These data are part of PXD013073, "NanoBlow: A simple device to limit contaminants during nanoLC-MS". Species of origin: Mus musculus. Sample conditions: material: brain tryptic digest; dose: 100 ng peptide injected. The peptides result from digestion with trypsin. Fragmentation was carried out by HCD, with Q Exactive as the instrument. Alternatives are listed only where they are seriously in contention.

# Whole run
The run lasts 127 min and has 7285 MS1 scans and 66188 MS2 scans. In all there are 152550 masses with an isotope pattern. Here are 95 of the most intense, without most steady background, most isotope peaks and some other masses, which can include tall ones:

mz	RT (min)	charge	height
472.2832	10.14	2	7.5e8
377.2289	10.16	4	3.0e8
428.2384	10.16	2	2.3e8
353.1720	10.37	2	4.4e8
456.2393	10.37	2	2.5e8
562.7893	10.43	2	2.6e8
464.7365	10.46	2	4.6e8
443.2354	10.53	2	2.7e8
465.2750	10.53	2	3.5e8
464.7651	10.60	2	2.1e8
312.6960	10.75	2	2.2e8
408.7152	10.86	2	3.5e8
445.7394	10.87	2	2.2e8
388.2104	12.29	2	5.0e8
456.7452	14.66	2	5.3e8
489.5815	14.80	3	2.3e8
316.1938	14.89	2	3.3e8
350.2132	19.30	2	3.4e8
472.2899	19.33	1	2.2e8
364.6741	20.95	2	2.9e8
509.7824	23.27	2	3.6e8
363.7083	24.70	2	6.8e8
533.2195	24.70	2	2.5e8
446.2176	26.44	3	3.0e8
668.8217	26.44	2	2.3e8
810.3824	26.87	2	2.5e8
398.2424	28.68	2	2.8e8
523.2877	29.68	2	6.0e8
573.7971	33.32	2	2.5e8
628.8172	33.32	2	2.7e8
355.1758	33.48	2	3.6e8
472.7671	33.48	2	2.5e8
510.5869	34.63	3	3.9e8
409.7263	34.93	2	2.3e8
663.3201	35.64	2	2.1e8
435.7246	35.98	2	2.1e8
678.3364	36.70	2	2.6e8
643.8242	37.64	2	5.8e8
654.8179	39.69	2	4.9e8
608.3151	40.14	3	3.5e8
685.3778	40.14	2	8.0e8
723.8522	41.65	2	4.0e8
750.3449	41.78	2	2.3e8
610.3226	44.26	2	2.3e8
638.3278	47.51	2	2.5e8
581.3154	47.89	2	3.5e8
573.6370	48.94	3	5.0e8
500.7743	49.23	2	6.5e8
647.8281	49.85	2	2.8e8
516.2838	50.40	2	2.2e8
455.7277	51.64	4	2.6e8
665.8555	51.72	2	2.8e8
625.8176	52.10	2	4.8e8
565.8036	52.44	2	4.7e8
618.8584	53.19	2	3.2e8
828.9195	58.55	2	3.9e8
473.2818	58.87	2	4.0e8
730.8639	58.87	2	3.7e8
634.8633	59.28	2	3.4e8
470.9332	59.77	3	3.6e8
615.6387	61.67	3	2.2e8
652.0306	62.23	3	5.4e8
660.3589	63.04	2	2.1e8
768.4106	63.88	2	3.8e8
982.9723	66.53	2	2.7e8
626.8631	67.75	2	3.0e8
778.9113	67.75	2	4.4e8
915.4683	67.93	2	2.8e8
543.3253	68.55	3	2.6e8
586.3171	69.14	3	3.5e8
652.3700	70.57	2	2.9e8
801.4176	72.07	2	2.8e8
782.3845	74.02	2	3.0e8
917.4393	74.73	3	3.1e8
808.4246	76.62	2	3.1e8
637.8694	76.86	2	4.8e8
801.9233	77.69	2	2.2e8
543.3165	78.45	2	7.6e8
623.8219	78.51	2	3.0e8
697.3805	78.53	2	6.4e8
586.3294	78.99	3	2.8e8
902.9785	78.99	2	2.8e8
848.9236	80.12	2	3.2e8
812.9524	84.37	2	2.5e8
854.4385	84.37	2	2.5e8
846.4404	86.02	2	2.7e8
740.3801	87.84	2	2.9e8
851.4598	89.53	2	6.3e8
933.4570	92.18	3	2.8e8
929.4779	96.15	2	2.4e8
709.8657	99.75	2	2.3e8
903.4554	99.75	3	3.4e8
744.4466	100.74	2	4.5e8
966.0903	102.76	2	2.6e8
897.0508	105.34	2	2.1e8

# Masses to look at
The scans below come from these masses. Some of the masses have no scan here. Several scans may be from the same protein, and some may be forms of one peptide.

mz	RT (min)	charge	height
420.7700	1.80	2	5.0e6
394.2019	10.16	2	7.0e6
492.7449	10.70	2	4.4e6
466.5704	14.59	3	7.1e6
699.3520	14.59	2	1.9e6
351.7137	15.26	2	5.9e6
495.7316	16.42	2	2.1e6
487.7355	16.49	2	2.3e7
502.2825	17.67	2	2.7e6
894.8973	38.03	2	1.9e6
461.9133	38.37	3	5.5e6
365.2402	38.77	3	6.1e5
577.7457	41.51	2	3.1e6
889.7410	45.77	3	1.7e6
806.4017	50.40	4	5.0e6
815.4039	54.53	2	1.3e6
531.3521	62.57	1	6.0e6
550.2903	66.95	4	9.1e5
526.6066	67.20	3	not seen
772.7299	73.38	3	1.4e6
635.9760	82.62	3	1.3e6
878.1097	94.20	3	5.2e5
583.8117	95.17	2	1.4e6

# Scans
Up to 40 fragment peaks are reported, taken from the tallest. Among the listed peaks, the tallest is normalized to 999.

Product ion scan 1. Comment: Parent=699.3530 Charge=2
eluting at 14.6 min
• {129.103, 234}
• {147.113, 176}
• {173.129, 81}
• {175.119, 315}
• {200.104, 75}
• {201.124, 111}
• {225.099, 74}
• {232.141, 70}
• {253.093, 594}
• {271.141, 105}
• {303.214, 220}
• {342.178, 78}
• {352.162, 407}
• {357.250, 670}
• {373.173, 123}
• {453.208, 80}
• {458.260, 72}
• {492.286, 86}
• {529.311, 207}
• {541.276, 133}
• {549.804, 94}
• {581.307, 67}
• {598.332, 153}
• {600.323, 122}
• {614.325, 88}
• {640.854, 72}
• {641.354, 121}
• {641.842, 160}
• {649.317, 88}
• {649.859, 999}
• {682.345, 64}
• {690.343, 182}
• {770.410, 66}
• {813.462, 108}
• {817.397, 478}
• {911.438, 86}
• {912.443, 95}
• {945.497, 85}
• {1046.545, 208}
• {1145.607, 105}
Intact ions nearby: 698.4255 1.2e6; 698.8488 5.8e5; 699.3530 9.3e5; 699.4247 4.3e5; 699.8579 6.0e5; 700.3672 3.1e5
First choice: DHVTKPTAMGQGR (0.99)
From: Protein FAM131B (Fam131b, Q3TY60)
Interpreted peaks: y1 = 175.119; a2 = 225.099; y2 = 232.141; b2 = 253.093; b3 = 352.162; b4 = 453.208; b5 = 581.307; y12(2+) = 641.842; parent-H2O(2+) = 690.343; y8 = 817.397; y9 = 945.497; y10 = 1046.545; y11 = 1145.607

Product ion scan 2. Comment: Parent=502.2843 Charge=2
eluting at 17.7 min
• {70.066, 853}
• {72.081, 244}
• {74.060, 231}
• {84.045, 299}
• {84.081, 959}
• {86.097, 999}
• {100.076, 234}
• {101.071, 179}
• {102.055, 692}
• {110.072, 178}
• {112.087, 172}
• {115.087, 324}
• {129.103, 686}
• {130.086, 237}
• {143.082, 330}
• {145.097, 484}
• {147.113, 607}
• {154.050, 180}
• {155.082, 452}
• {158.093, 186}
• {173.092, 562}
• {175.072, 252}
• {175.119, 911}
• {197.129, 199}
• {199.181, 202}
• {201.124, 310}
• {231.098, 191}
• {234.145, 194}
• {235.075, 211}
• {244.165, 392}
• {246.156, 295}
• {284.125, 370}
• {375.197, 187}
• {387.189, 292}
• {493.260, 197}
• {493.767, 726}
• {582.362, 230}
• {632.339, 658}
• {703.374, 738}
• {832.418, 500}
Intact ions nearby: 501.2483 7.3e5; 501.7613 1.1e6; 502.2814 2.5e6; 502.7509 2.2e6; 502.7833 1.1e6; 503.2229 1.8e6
First choice: RLEVTTER (0.40)
From: Tenascin-R (Tnr, Q8BYI9), if the peptide is right
Interpreted peaks: imm. V = 72.081; imm. T = 74.060; imm. E-H2O = 84.045; imm. L/I = 86.097; imm. E = 102.055; imm. R-NH3 = 112.087; y1-NH3 = 158.093; y1 = 175.119; parent-NH3(2+) = 493.767

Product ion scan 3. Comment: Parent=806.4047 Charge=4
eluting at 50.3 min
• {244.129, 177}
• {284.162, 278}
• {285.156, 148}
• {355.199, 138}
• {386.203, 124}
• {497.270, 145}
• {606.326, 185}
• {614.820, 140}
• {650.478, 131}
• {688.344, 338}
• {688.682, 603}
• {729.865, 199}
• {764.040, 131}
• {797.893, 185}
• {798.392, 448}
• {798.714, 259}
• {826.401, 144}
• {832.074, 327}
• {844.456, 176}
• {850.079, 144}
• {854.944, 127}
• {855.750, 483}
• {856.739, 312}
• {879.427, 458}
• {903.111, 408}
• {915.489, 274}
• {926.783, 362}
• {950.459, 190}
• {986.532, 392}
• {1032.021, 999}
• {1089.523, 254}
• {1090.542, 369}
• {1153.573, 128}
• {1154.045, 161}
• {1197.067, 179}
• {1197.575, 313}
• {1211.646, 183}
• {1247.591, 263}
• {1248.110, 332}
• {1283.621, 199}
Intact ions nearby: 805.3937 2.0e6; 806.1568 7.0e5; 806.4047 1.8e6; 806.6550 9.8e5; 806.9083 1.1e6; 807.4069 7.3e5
First choice: VTTAAAAAATSQDPEQHLTELREPASGTNQR via the M+1 peak (0.75) / VTTAAAAAATSQ(deam)DPEQHLTELREPASGTNQR (0.10)
Deamidation and a 13C precursor both add about 1 Da.
From: COP9 signalosome complex subunit 7a (Cops7a, Q9CZ04)
Interpreted peaks, taking the likeliest candidate: internal TAA = 244.129; b3-H2O = 284.162; internal AAAA = 285.156; b4-H2O = 355.199; b6-H2O = 497.270; y11(2+) = 614.820; y18(3+) = 688.344; y18(3+) isotope = 688.682; y13(2+) = 729.865; y21(3+) = 798.392; y22(3+) = 832.074; y15(2+) = 854.944; y23(3+) = 855.750; y24(3+) = 879.427; y25(3+) = 903.111; y26(3+) = 926.783; y27(3+) = 950.459; y18(2+) = 1032.021; y19(2+) = 1089.523; y20(2+) = 1153.573; y21(2+) = 1197.067; y21(2+) isotope = 1197.575; y22(2+) = 1247.591

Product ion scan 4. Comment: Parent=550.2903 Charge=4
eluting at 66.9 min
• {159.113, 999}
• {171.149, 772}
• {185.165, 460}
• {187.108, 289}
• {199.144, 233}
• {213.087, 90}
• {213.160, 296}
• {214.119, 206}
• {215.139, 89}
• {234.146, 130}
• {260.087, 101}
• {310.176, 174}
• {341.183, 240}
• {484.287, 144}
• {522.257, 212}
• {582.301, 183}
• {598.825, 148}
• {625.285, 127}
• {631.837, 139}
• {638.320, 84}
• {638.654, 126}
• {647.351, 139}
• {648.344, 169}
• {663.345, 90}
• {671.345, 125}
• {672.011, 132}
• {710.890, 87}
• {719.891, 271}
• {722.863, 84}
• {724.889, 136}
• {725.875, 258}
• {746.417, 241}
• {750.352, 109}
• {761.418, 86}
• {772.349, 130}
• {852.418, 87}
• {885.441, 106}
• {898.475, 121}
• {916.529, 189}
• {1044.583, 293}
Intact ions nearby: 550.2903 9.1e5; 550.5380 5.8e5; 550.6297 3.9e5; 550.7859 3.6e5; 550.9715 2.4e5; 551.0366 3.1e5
First choice: SVVLMSHLGRPDGVPMPDKY (0.85)
From: Phosphoglycerate kinase 1 (Pgk1, P09411)
Interpreted peaks: a2 = 159.113; b2 = 187.108; y2 = 310.176; internal PDK = 341.183; y4 = 522.257; y17(3+) = 638.320; y17(3+) isotope = 638.654; y18(3+) = 671.345; y13(2+) = 722.863; b14(2+) = 724.889; y6 = 750.352

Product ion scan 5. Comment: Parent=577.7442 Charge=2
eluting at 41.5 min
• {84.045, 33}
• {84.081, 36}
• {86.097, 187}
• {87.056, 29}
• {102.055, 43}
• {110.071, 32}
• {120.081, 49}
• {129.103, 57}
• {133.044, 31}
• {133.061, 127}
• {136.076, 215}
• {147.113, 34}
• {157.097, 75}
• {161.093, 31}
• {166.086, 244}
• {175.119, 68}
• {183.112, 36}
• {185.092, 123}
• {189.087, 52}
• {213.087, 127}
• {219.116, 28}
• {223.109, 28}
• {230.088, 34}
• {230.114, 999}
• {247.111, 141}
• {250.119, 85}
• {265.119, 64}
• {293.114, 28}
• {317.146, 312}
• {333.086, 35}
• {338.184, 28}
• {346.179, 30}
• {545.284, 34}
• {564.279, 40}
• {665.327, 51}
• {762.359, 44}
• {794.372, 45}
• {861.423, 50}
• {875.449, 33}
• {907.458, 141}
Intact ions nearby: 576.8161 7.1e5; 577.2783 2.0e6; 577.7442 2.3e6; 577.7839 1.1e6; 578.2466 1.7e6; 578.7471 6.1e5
First choice: STGC(cam)DFAVSPN (0.50)
From: Succinyl-CoA:3-ketoacid coenzyme A transferase 1, mitochondrial (Oxct1, Q9D0K2), if the peptide is right
Interpreted peaks: imm. N = 87.056; imm. F = 120.081; imm. C(cam) = 133.044; y1 = 133.061; internal SP-CO = 157.097; a2 = 161.093; internal SP = 185.092; b2 = 189.087; y2-NH3 = 213.087; y2 = 230.114; y3 = 317.146; internal GC(cam)D = 333.086

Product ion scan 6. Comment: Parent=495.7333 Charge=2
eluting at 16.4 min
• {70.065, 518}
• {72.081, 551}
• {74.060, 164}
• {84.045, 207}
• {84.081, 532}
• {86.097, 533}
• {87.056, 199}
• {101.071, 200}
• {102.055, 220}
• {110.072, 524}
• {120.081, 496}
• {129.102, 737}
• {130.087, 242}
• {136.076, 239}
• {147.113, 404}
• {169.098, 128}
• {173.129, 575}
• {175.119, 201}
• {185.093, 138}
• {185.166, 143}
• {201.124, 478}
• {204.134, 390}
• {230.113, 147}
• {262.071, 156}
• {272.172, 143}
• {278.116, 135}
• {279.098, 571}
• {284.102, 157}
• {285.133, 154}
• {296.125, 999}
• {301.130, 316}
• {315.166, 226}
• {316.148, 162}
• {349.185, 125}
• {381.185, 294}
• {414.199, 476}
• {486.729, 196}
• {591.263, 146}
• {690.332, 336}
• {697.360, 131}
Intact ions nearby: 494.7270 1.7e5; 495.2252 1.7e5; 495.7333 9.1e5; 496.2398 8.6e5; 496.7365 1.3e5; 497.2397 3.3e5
First choice: FH(ox)VEEEGK (0.55)
From: Phosphoglycerate kinase 1 (Pgk1, P09411) (or a close relative), if the peptide is right
Interpreted peaks: imm. V = 72.081; imm. E-H2O = 84.045; imm. K-NH3 = 84.081; imm. E = 102.055; imm. H = 110.072; imm. F = 120.081; y1-H2O = 129.102; y1-NH3 = 130.087; y1 = 147.113; y2 = 204.134; b2 = 301.130; y3-H2O = 315.166; y3-NH3 = 316.148; parent-H2O(2+) = 486.729; y5 = 591.263; y6 = 690.332

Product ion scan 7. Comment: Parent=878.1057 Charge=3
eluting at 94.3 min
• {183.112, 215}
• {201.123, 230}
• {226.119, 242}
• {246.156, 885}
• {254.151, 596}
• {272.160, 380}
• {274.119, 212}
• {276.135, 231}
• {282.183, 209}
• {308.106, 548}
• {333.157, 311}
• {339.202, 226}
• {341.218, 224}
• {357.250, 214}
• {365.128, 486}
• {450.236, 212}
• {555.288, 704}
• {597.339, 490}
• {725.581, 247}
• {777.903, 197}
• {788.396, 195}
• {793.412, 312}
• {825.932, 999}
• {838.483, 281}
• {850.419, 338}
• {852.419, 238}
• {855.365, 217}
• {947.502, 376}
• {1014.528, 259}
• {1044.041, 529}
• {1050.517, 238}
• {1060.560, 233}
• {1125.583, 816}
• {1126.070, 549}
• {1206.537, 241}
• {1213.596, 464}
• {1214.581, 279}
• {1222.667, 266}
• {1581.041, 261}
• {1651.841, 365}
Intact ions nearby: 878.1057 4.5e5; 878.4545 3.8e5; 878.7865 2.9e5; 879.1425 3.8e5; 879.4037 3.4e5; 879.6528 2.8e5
First choice: FC(cam)GFQVLEPQLVYSIGHTPPDAR via the M+1 peak (0.70) / FC(cam)GFQVLEPQ(deam)LVYSIGHTPPDAR (0.15)
Deamidation and a 13C precursor both add about 1 Da.
From: NAD(P)H dehydrogenase [quinone] 1 (Nqo1, Q64669)
Interpreted peaks, taking the likeliest candidate: internal SI-H2O = 183.112; internal SI = 201.123; internal PQ = 226.119; y2 = 246.156; internal FQ = 276.135; b2 = 308.106; internal GFQ = 333.157; internal PQL = 339.202; internal QVL = 341.218; b3 = 365.128; y5 = 555.288; y15(2+) = 825.932; y8 = 850.419; y19(2+) = 1060.560; y20-NH3(2+) = 1125.583; y11 = 1213.596

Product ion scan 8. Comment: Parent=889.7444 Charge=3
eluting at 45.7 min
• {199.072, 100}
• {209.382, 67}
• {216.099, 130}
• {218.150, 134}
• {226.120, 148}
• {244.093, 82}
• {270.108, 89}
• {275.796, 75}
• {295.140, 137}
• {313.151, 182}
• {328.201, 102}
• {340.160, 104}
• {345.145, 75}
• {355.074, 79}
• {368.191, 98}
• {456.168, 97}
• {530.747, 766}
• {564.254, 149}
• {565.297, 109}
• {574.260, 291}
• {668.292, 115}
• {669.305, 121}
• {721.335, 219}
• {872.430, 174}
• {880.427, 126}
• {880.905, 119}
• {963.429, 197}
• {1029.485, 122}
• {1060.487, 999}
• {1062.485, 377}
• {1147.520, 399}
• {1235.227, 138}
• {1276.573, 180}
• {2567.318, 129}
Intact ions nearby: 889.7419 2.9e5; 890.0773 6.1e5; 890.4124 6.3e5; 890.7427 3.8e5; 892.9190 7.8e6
First choice: QSPQSASLTFGEGTESPGGQSC(cam)QQAK (0.90)
From: FERM, ARHGEF and pleckstrin domain-containing protein 1 (Farp1, F8VPU2)
Interpreted peaks: b2-NH3 = 199.072; b2 = 216.099; y2 = 218.150; internal PQ = 226.120; internal GEG = 244.093; b3-H2O = 295.140; b3 = 313.151; y3-H2O = 328.201; internal PGGQ = 340.160; y10(2+) = 530.747; y11(2+) = 574.260; y6 = 721.335; y9 = 963.429; y10 = 1060.487; y11 = 1147.520; y12 = 1276.573

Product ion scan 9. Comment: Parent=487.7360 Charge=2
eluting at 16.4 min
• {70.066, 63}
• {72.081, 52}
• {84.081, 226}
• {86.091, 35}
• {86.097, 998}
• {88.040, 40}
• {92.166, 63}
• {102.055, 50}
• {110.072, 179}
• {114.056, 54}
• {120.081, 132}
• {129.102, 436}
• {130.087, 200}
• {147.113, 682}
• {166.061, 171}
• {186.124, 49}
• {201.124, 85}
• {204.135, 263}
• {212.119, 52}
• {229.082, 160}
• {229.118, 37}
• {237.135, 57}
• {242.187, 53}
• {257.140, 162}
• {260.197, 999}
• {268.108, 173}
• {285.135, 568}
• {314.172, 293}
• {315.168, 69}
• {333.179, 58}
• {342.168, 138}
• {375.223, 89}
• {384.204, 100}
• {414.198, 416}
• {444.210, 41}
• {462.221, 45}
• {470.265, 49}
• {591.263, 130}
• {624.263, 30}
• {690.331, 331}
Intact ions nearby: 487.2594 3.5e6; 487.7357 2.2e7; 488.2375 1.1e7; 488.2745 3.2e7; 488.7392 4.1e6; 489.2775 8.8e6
First choice: FHVEEEGK (0.99)
From: Phosphoglycerate kinase 1 (Pgk1, P09411) (or a close relative)
Interpreted peaks: imm. V = 72.081; imm. K-NH3 = 84.081; imm. E = 102.055; imm. H = 110.072; imm. F = 120.081; y1-H2O = 129.102; y1-NH3 = 130.087; y1 = 147.113; y2-H2O = 186.124; internal VE-CO = 201.124; y2 = 204.135; internal VE = 229.118; internal HV = 237.135; a2 = 257.140; b2 = 285.135; y3-H2O = 315.168; y3 = 333.179; b3 = 384.204; y7(2+) = 414.198; y4-H2O = 444.210; y4 = 462.221; y5 = 591.263; y6 = 690.331

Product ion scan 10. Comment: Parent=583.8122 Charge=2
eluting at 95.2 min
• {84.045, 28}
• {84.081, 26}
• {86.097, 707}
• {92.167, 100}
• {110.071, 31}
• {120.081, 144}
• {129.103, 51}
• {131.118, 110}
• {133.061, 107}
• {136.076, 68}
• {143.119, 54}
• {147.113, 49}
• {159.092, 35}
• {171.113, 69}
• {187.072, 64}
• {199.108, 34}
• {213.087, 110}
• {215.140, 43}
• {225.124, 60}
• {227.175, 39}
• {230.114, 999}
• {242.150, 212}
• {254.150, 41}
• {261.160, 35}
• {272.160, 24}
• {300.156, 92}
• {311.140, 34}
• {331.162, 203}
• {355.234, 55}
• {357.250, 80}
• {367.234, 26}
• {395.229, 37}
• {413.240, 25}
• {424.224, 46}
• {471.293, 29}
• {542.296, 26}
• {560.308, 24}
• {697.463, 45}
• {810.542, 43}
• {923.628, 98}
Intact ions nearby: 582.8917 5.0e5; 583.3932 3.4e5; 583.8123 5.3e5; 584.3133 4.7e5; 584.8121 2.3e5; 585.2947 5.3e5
First choice: EGILFYITPN (0.99)
From: Sodium- and chloride-dependent GABA transporter 1 (Slc6a1, P31648)
Interpreted peaks: imm. E-H2O = 84.045; imm. L/I = 86.097; imm. F = 120.081; y1 = 133.061; imm. Y = 136.076; internal GI-CO = 143.119; internal GI = 171.113; b2 = 187.072; internal TP = 199.108; y2-NH3 = 213.087; internal IT = 215.140; internal IL = 227.175; y2 = 230.114; internal LF = 261.160; a3 = 272.160; b3 = 300.156; internal FY = 311.140; y3 = 331.162; b4-H2O = 395.229; b4 = 413.240; internal LFY = 424.224; b5-H2O = 542.296; b5 = 560.308

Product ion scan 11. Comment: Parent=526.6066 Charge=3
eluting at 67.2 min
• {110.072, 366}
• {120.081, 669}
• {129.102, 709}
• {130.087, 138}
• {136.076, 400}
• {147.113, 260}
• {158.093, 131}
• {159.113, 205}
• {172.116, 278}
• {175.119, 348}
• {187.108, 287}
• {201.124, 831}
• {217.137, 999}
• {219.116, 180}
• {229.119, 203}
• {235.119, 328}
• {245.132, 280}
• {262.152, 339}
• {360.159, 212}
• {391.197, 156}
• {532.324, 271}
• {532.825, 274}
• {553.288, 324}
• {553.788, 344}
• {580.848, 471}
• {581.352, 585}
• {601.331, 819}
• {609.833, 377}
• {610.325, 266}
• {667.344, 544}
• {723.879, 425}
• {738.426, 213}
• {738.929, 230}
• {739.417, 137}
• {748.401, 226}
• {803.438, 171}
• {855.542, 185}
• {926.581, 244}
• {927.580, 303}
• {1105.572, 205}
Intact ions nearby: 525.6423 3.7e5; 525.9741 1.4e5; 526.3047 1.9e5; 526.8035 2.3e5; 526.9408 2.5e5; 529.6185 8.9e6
First choice: MLDIGGDKFPLESR (0.99)
From: Electroneutral sodium bicarbonate exchanger 1 (Slc4a8, Q8JZR6)
Interpreted peaks: imm. F = 120.081; y1-NH3 = 158.093; y1 = 175.119; internal LD-CO = 201.124; a2 = 217.137; internal LD = 229.119; b2 = 245.132; y2 = 262.152; b3 = 360.159; y3 = 391.197; y10(2+) = 553.288; y10(2+) isotope = 553.788; y5 = 601.331; y11(2+) = 609.833; y12(2+) = 667.344; y13(2+) = 723.879; y6 = 748.401; y10 = 1105.572

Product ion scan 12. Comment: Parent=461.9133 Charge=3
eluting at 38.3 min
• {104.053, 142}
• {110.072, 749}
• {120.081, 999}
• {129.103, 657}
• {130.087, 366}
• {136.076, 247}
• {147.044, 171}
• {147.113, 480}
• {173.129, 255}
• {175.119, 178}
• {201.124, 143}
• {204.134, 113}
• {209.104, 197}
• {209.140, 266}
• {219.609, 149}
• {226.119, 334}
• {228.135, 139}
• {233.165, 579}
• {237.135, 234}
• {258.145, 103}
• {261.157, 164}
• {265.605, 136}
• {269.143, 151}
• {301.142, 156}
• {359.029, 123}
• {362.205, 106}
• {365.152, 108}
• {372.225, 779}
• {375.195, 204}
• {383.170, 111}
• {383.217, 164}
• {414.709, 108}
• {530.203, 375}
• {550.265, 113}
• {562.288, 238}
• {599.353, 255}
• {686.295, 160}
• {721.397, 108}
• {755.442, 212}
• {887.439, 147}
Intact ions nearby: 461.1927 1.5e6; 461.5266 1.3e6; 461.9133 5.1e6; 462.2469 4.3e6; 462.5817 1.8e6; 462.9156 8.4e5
First choice: not identified

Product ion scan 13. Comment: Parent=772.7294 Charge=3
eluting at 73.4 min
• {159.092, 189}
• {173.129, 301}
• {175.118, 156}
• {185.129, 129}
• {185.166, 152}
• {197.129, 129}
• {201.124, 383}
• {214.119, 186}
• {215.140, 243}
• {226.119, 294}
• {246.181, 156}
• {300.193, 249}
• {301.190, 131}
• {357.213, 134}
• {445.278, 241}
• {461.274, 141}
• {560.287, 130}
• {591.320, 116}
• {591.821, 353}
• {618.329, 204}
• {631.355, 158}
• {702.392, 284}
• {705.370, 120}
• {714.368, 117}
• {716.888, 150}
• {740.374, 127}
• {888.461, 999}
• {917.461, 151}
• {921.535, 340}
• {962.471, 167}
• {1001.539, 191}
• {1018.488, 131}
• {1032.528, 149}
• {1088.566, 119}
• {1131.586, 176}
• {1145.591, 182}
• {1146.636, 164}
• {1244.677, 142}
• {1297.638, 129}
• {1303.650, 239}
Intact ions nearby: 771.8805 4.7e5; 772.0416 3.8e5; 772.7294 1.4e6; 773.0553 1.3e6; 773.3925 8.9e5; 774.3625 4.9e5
First choice: LSQNSLAAQEEGSLGEAWAQVK (0.90)
From: Growth arrest-specific protein 7 (Gas7, Q60780)
Interpreted peaks: imm. W = 159.092; a2 = 173.129; internal LA = 185.129; b2 = 201.124; y2 = 246.181; a3 = 301.190; y3-NH3 = 357.213; y4 = 445.278; y5 = 631.355; y6 = 702.392; b7 = 714.368; y8 = 888.461; y9 = 1001.539; y10 = 1088.566; y11 = 1145.591

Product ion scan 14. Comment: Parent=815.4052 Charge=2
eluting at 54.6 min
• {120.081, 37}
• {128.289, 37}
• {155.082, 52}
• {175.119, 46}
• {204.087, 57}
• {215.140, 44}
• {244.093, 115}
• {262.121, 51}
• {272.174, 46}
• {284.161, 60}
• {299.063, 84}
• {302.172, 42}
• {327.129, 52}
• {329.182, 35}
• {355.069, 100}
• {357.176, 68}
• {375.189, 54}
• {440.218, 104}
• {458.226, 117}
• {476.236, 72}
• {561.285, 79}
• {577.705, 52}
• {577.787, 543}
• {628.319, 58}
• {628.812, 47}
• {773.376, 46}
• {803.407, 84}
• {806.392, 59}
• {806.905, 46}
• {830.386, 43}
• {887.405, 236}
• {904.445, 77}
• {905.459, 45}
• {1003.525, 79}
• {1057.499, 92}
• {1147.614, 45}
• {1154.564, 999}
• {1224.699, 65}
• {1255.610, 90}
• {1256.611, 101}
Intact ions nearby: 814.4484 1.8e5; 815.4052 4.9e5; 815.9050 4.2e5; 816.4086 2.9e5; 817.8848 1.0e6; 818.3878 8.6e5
First choice: SSSLTPGLGGPDSMAPR (0.99)
From: Protein shisa-7 (Shisa7, Q8C3Q5)
Interpreted peaks: internal PG = 155.082; y1 = 175.119; internal LT = 215.140; b3-H2O = 244.093; y2 = 272.174; internal SLT-H2O = 284.161; internal SLT = 302.172; internal GGPD = 327.129; b4-H2O = 357.176; b4 = 375.189; b5-H2O = 458.226; b5 = 476.236; y5 = 561.285; y12(2+) = 577.787; y13(2+) = 628.319; y7 = 773.376; parent-H2O(2+) = 806.392; y8 = 830.386; y9 = 887.405; y11 = 1057.499; y12 = 1154.564; y13 = 1255.610; y13 isotope = 1256.611

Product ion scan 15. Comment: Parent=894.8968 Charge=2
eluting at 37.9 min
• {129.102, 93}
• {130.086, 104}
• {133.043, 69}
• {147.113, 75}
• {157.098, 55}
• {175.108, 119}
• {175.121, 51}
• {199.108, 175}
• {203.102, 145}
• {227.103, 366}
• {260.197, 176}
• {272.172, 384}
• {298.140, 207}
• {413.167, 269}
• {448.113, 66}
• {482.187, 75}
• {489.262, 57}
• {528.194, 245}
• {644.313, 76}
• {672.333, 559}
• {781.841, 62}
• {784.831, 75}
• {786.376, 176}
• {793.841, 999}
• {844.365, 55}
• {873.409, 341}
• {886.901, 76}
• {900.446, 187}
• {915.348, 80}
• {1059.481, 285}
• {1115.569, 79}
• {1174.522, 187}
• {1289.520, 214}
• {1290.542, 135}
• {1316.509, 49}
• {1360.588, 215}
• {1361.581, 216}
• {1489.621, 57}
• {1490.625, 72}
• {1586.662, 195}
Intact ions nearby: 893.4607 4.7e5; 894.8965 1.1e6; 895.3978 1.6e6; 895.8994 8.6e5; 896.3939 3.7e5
First choice: TTPEADDWSNPSSEPR (0.99)
From: [Pyruvate dehydrogenase (acetyl-transferring)] kinase isozyme 3, mitochondrial (Pdk3, Q922H2)
Interpreted peaks: a2 = 175.108; y1 = 175.121; internal TP = 199.108; b2 = 203.102; internal PE = 227.103; y2 = 272.172; internal PEA = 298.140; internal PEAD = 413.167; internal PEADD = 528.194; y6 = 672.333; y14-H2O(2+) = 784.831; y7 = 786.376; y14(2+) = 793.841; y15(2+) = 844.365; y8 = 873.409; y9 = 1059.481; y10 = 1174.522; y12 = 1360.588; y12 isotope = 1361.581; y13 = 1489.621; y13 isotope = 1490.625; y14 = 1586.662

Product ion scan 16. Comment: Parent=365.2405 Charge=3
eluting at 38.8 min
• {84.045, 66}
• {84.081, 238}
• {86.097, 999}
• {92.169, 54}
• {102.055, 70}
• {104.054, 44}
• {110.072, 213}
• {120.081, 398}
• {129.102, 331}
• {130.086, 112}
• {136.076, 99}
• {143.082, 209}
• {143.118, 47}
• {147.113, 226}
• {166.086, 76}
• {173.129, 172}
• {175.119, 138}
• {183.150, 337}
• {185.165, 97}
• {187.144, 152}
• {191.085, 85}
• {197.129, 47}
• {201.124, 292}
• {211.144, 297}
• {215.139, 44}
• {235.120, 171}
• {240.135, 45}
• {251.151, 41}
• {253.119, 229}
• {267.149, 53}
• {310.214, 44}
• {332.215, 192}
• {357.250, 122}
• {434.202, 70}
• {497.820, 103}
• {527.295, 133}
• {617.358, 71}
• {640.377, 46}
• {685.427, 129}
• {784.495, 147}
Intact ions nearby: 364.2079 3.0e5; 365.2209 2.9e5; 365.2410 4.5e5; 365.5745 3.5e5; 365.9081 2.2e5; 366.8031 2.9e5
First choice: VPLVAEKPLK (0.99)
From: Glycine--tRNA ligase (Gars1, Q9CZD3)
Interpreted peaks: imm. E-H2O = 84.045; imm. K-NH3 = 84.081; imm. L/I = 86.097; imm. E = 102.055; y1-H2O = 129.102; y1-NH3 = 130.086; y1 = 147.113; b2 = 197.129; b3 = 310.214; y9(3+) = 332.215; y3 = 357.250; y9(2+) = 497.820; y6 = 685.427; y7 = 784.495

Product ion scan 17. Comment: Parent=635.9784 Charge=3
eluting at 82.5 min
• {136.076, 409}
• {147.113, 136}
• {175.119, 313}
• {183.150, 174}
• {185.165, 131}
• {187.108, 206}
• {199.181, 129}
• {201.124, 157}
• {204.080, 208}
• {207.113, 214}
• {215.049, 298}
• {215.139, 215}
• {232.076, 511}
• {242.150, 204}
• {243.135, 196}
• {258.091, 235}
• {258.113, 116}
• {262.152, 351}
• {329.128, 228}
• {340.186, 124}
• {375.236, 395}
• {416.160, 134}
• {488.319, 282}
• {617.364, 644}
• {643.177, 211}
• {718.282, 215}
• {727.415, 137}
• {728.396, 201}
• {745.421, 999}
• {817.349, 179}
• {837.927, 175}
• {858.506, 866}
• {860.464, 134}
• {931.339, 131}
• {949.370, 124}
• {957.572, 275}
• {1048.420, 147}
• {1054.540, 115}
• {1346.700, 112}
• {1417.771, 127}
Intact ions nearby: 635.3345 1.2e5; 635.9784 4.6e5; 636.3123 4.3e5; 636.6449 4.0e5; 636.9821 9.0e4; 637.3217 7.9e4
First choice: AC(cam)PC(cam)ASSSQVLQELLSR (0.99)
From: Tenascin-R (Tnr, Q8BYI9)
Interpreted peaks: y1 = 175.119; internal LS = 201.124; a2 = 204.080; internal EL-CO = 215.139; b2 = 232.076; internal LQ = 242.150; internal EL = 243.135; internal C(cam)P = 258.091; y2 = 262.152; b3 = 329.128; y3 = 375.236; internal PC(cam)AS = 416.160; y4 = 488.319; y5 = 617.364; y6-H2O = 727.415; y6-NH3 = 728.396; y6 = 745.421; y15(2+) = 837.927; y7 = 858.506; b9-H2O = 931.339; y8 = 957.572; b10 = 1048.420; y13 = 1417.771

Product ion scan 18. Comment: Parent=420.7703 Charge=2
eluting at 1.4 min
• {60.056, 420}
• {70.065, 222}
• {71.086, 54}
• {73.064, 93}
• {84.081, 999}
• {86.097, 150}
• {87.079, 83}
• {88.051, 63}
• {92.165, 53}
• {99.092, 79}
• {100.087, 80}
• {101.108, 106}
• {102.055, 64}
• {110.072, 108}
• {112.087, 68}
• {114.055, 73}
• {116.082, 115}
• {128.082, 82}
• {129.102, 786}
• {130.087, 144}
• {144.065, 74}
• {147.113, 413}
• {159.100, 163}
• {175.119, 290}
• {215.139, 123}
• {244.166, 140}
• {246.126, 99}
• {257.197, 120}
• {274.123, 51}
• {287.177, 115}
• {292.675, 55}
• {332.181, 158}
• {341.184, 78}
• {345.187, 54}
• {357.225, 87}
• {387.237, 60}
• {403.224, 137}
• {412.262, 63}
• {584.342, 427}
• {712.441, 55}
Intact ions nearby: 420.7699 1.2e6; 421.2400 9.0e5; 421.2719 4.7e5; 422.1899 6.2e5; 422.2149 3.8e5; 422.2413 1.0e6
First choice: KKPAATPK (0.55)
Interpreted peaks: imm. P = 70.065; imm. K-NH3 = 84.081; a1 = 101.108; y1-H2O = 129.102; y1-NH3 = 130.087; y1 = 147.113; y2 = 244.166; b2 = 257.197; y6(2+) = 292.675; internal PAAT = 341.184; y6 = 584.342; y7 = 712.441

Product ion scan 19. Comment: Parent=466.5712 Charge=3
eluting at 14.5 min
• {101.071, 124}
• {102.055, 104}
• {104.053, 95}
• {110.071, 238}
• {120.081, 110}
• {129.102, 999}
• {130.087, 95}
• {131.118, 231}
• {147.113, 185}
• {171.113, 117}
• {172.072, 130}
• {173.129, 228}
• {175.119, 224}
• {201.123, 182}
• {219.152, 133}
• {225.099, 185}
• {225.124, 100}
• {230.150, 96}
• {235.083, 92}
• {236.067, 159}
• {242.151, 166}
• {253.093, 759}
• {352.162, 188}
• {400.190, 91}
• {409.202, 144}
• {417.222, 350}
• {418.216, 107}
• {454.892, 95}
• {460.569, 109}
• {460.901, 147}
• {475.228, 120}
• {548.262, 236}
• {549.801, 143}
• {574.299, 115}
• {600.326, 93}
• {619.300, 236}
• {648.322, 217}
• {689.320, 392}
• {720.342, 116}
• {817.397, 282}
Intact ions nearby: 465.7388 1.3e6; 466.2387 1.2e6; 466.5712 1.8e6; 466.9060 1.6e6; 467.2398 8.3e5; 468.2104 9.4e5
The same neutral mass as scan 1, in a different charge state and at about the same time. Recurring here: scan 1's b2, b3, y1 and y8.
First choice: DHVTKPTAMGQGR (0.99)
From: Protein FAM131B (Fam131b, Q3TY60)
Interpreted peaks: imm. Q = 101.071; imm. M = 104.053; imm. H = 110.071; internal VT-CO = 173.129; y1 = 175.119; internal VT = 201.123; a2 = 225.099; internal TK = 230.150; b2-H2O = 235.083; b2 = 253.093; b3 = 352.162; y4-NH3 = 400.190; y8(2+) = 409.202; y4 = 417.222; parent-H2O(3+) = 460.569; parent-NH3(3+) = 460.901; y5 = 548.262; y6 = 619.300; y7 = 720.342; y8 = 817.397

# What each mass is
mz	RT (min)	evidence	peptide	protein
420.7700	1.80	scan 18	KKPAATPK (uncertain)	-
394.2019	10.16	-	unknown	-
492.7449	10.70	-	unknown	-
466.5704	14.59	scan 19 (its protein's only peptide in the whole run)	DHVTKPTAMGQGR	Fam131b (rests on one peptide)
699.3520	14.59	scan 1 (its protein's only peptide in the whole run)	DHVTKPTAMGQGR	Fam131b (rests on one peptide)
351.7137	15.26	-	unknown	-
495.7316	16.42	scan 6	FH(ox)VEEEGK (uncertain)	Pgk1 (or a close relative), if the peptide is right
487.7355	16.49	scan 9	FHVEEEGK	Pgk1 (or a close relative)
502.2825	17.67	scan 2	RLEVTTER (only a guess)	Tnr, if the peptide is right
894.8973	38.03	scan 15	TTPEADDWSNPSSEPR	Pdk3
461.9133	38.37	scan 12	unknown	-
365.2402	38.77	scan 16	VPLVAEKPLK	Gars1
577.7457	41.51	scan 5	STGC(cam)DFAVSPN (uncertain)	Oxct1, if the peptide is right
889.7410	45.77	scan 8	QSPQSASLTFGEGTESPGGQSC(cam)QQAK	Farp1
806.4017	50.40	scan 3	VTTAAAAAATSQDPEQHLTELREPASGTNQR via the M+1 peak (uncertain)	Cops7a
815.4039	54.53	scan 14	SSSLTPGLGGPDSMAPR	Shisa7
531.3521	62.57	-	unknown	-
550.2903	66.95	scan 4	SVVLMSHLGRPDGVPMPDKY	Pgk1
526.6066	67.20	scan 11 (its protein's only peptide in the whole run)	MLDIGGDKFPLESR	Slc4a8 (rests on one peptide)
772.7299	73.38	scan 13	LSQNSLAAQEEGSLGEAWAQVK	Gas7
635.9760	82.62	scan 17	AC(cam)PC(cam)ASSSQVLQELLSR	Tnr
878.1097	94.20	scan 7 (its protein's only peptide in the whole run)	FC(cam)GFQVLEPQLVYSIGHTPPDAR via the M+1 peak (uncertain)	Nqo1 (rests on one peptide)
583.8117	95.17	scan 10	EGILFYITPN	Slc6a1

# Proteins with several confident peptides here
- Scans 4 and 9: 2 peptides of Phosphoglycerate kinase 1 (Pgk1, P09411). These scans cover residues 57-76 and 124-131 of its 417 residues. 1 of the peptides could also come from a close relative. Scan 6 may belong here too.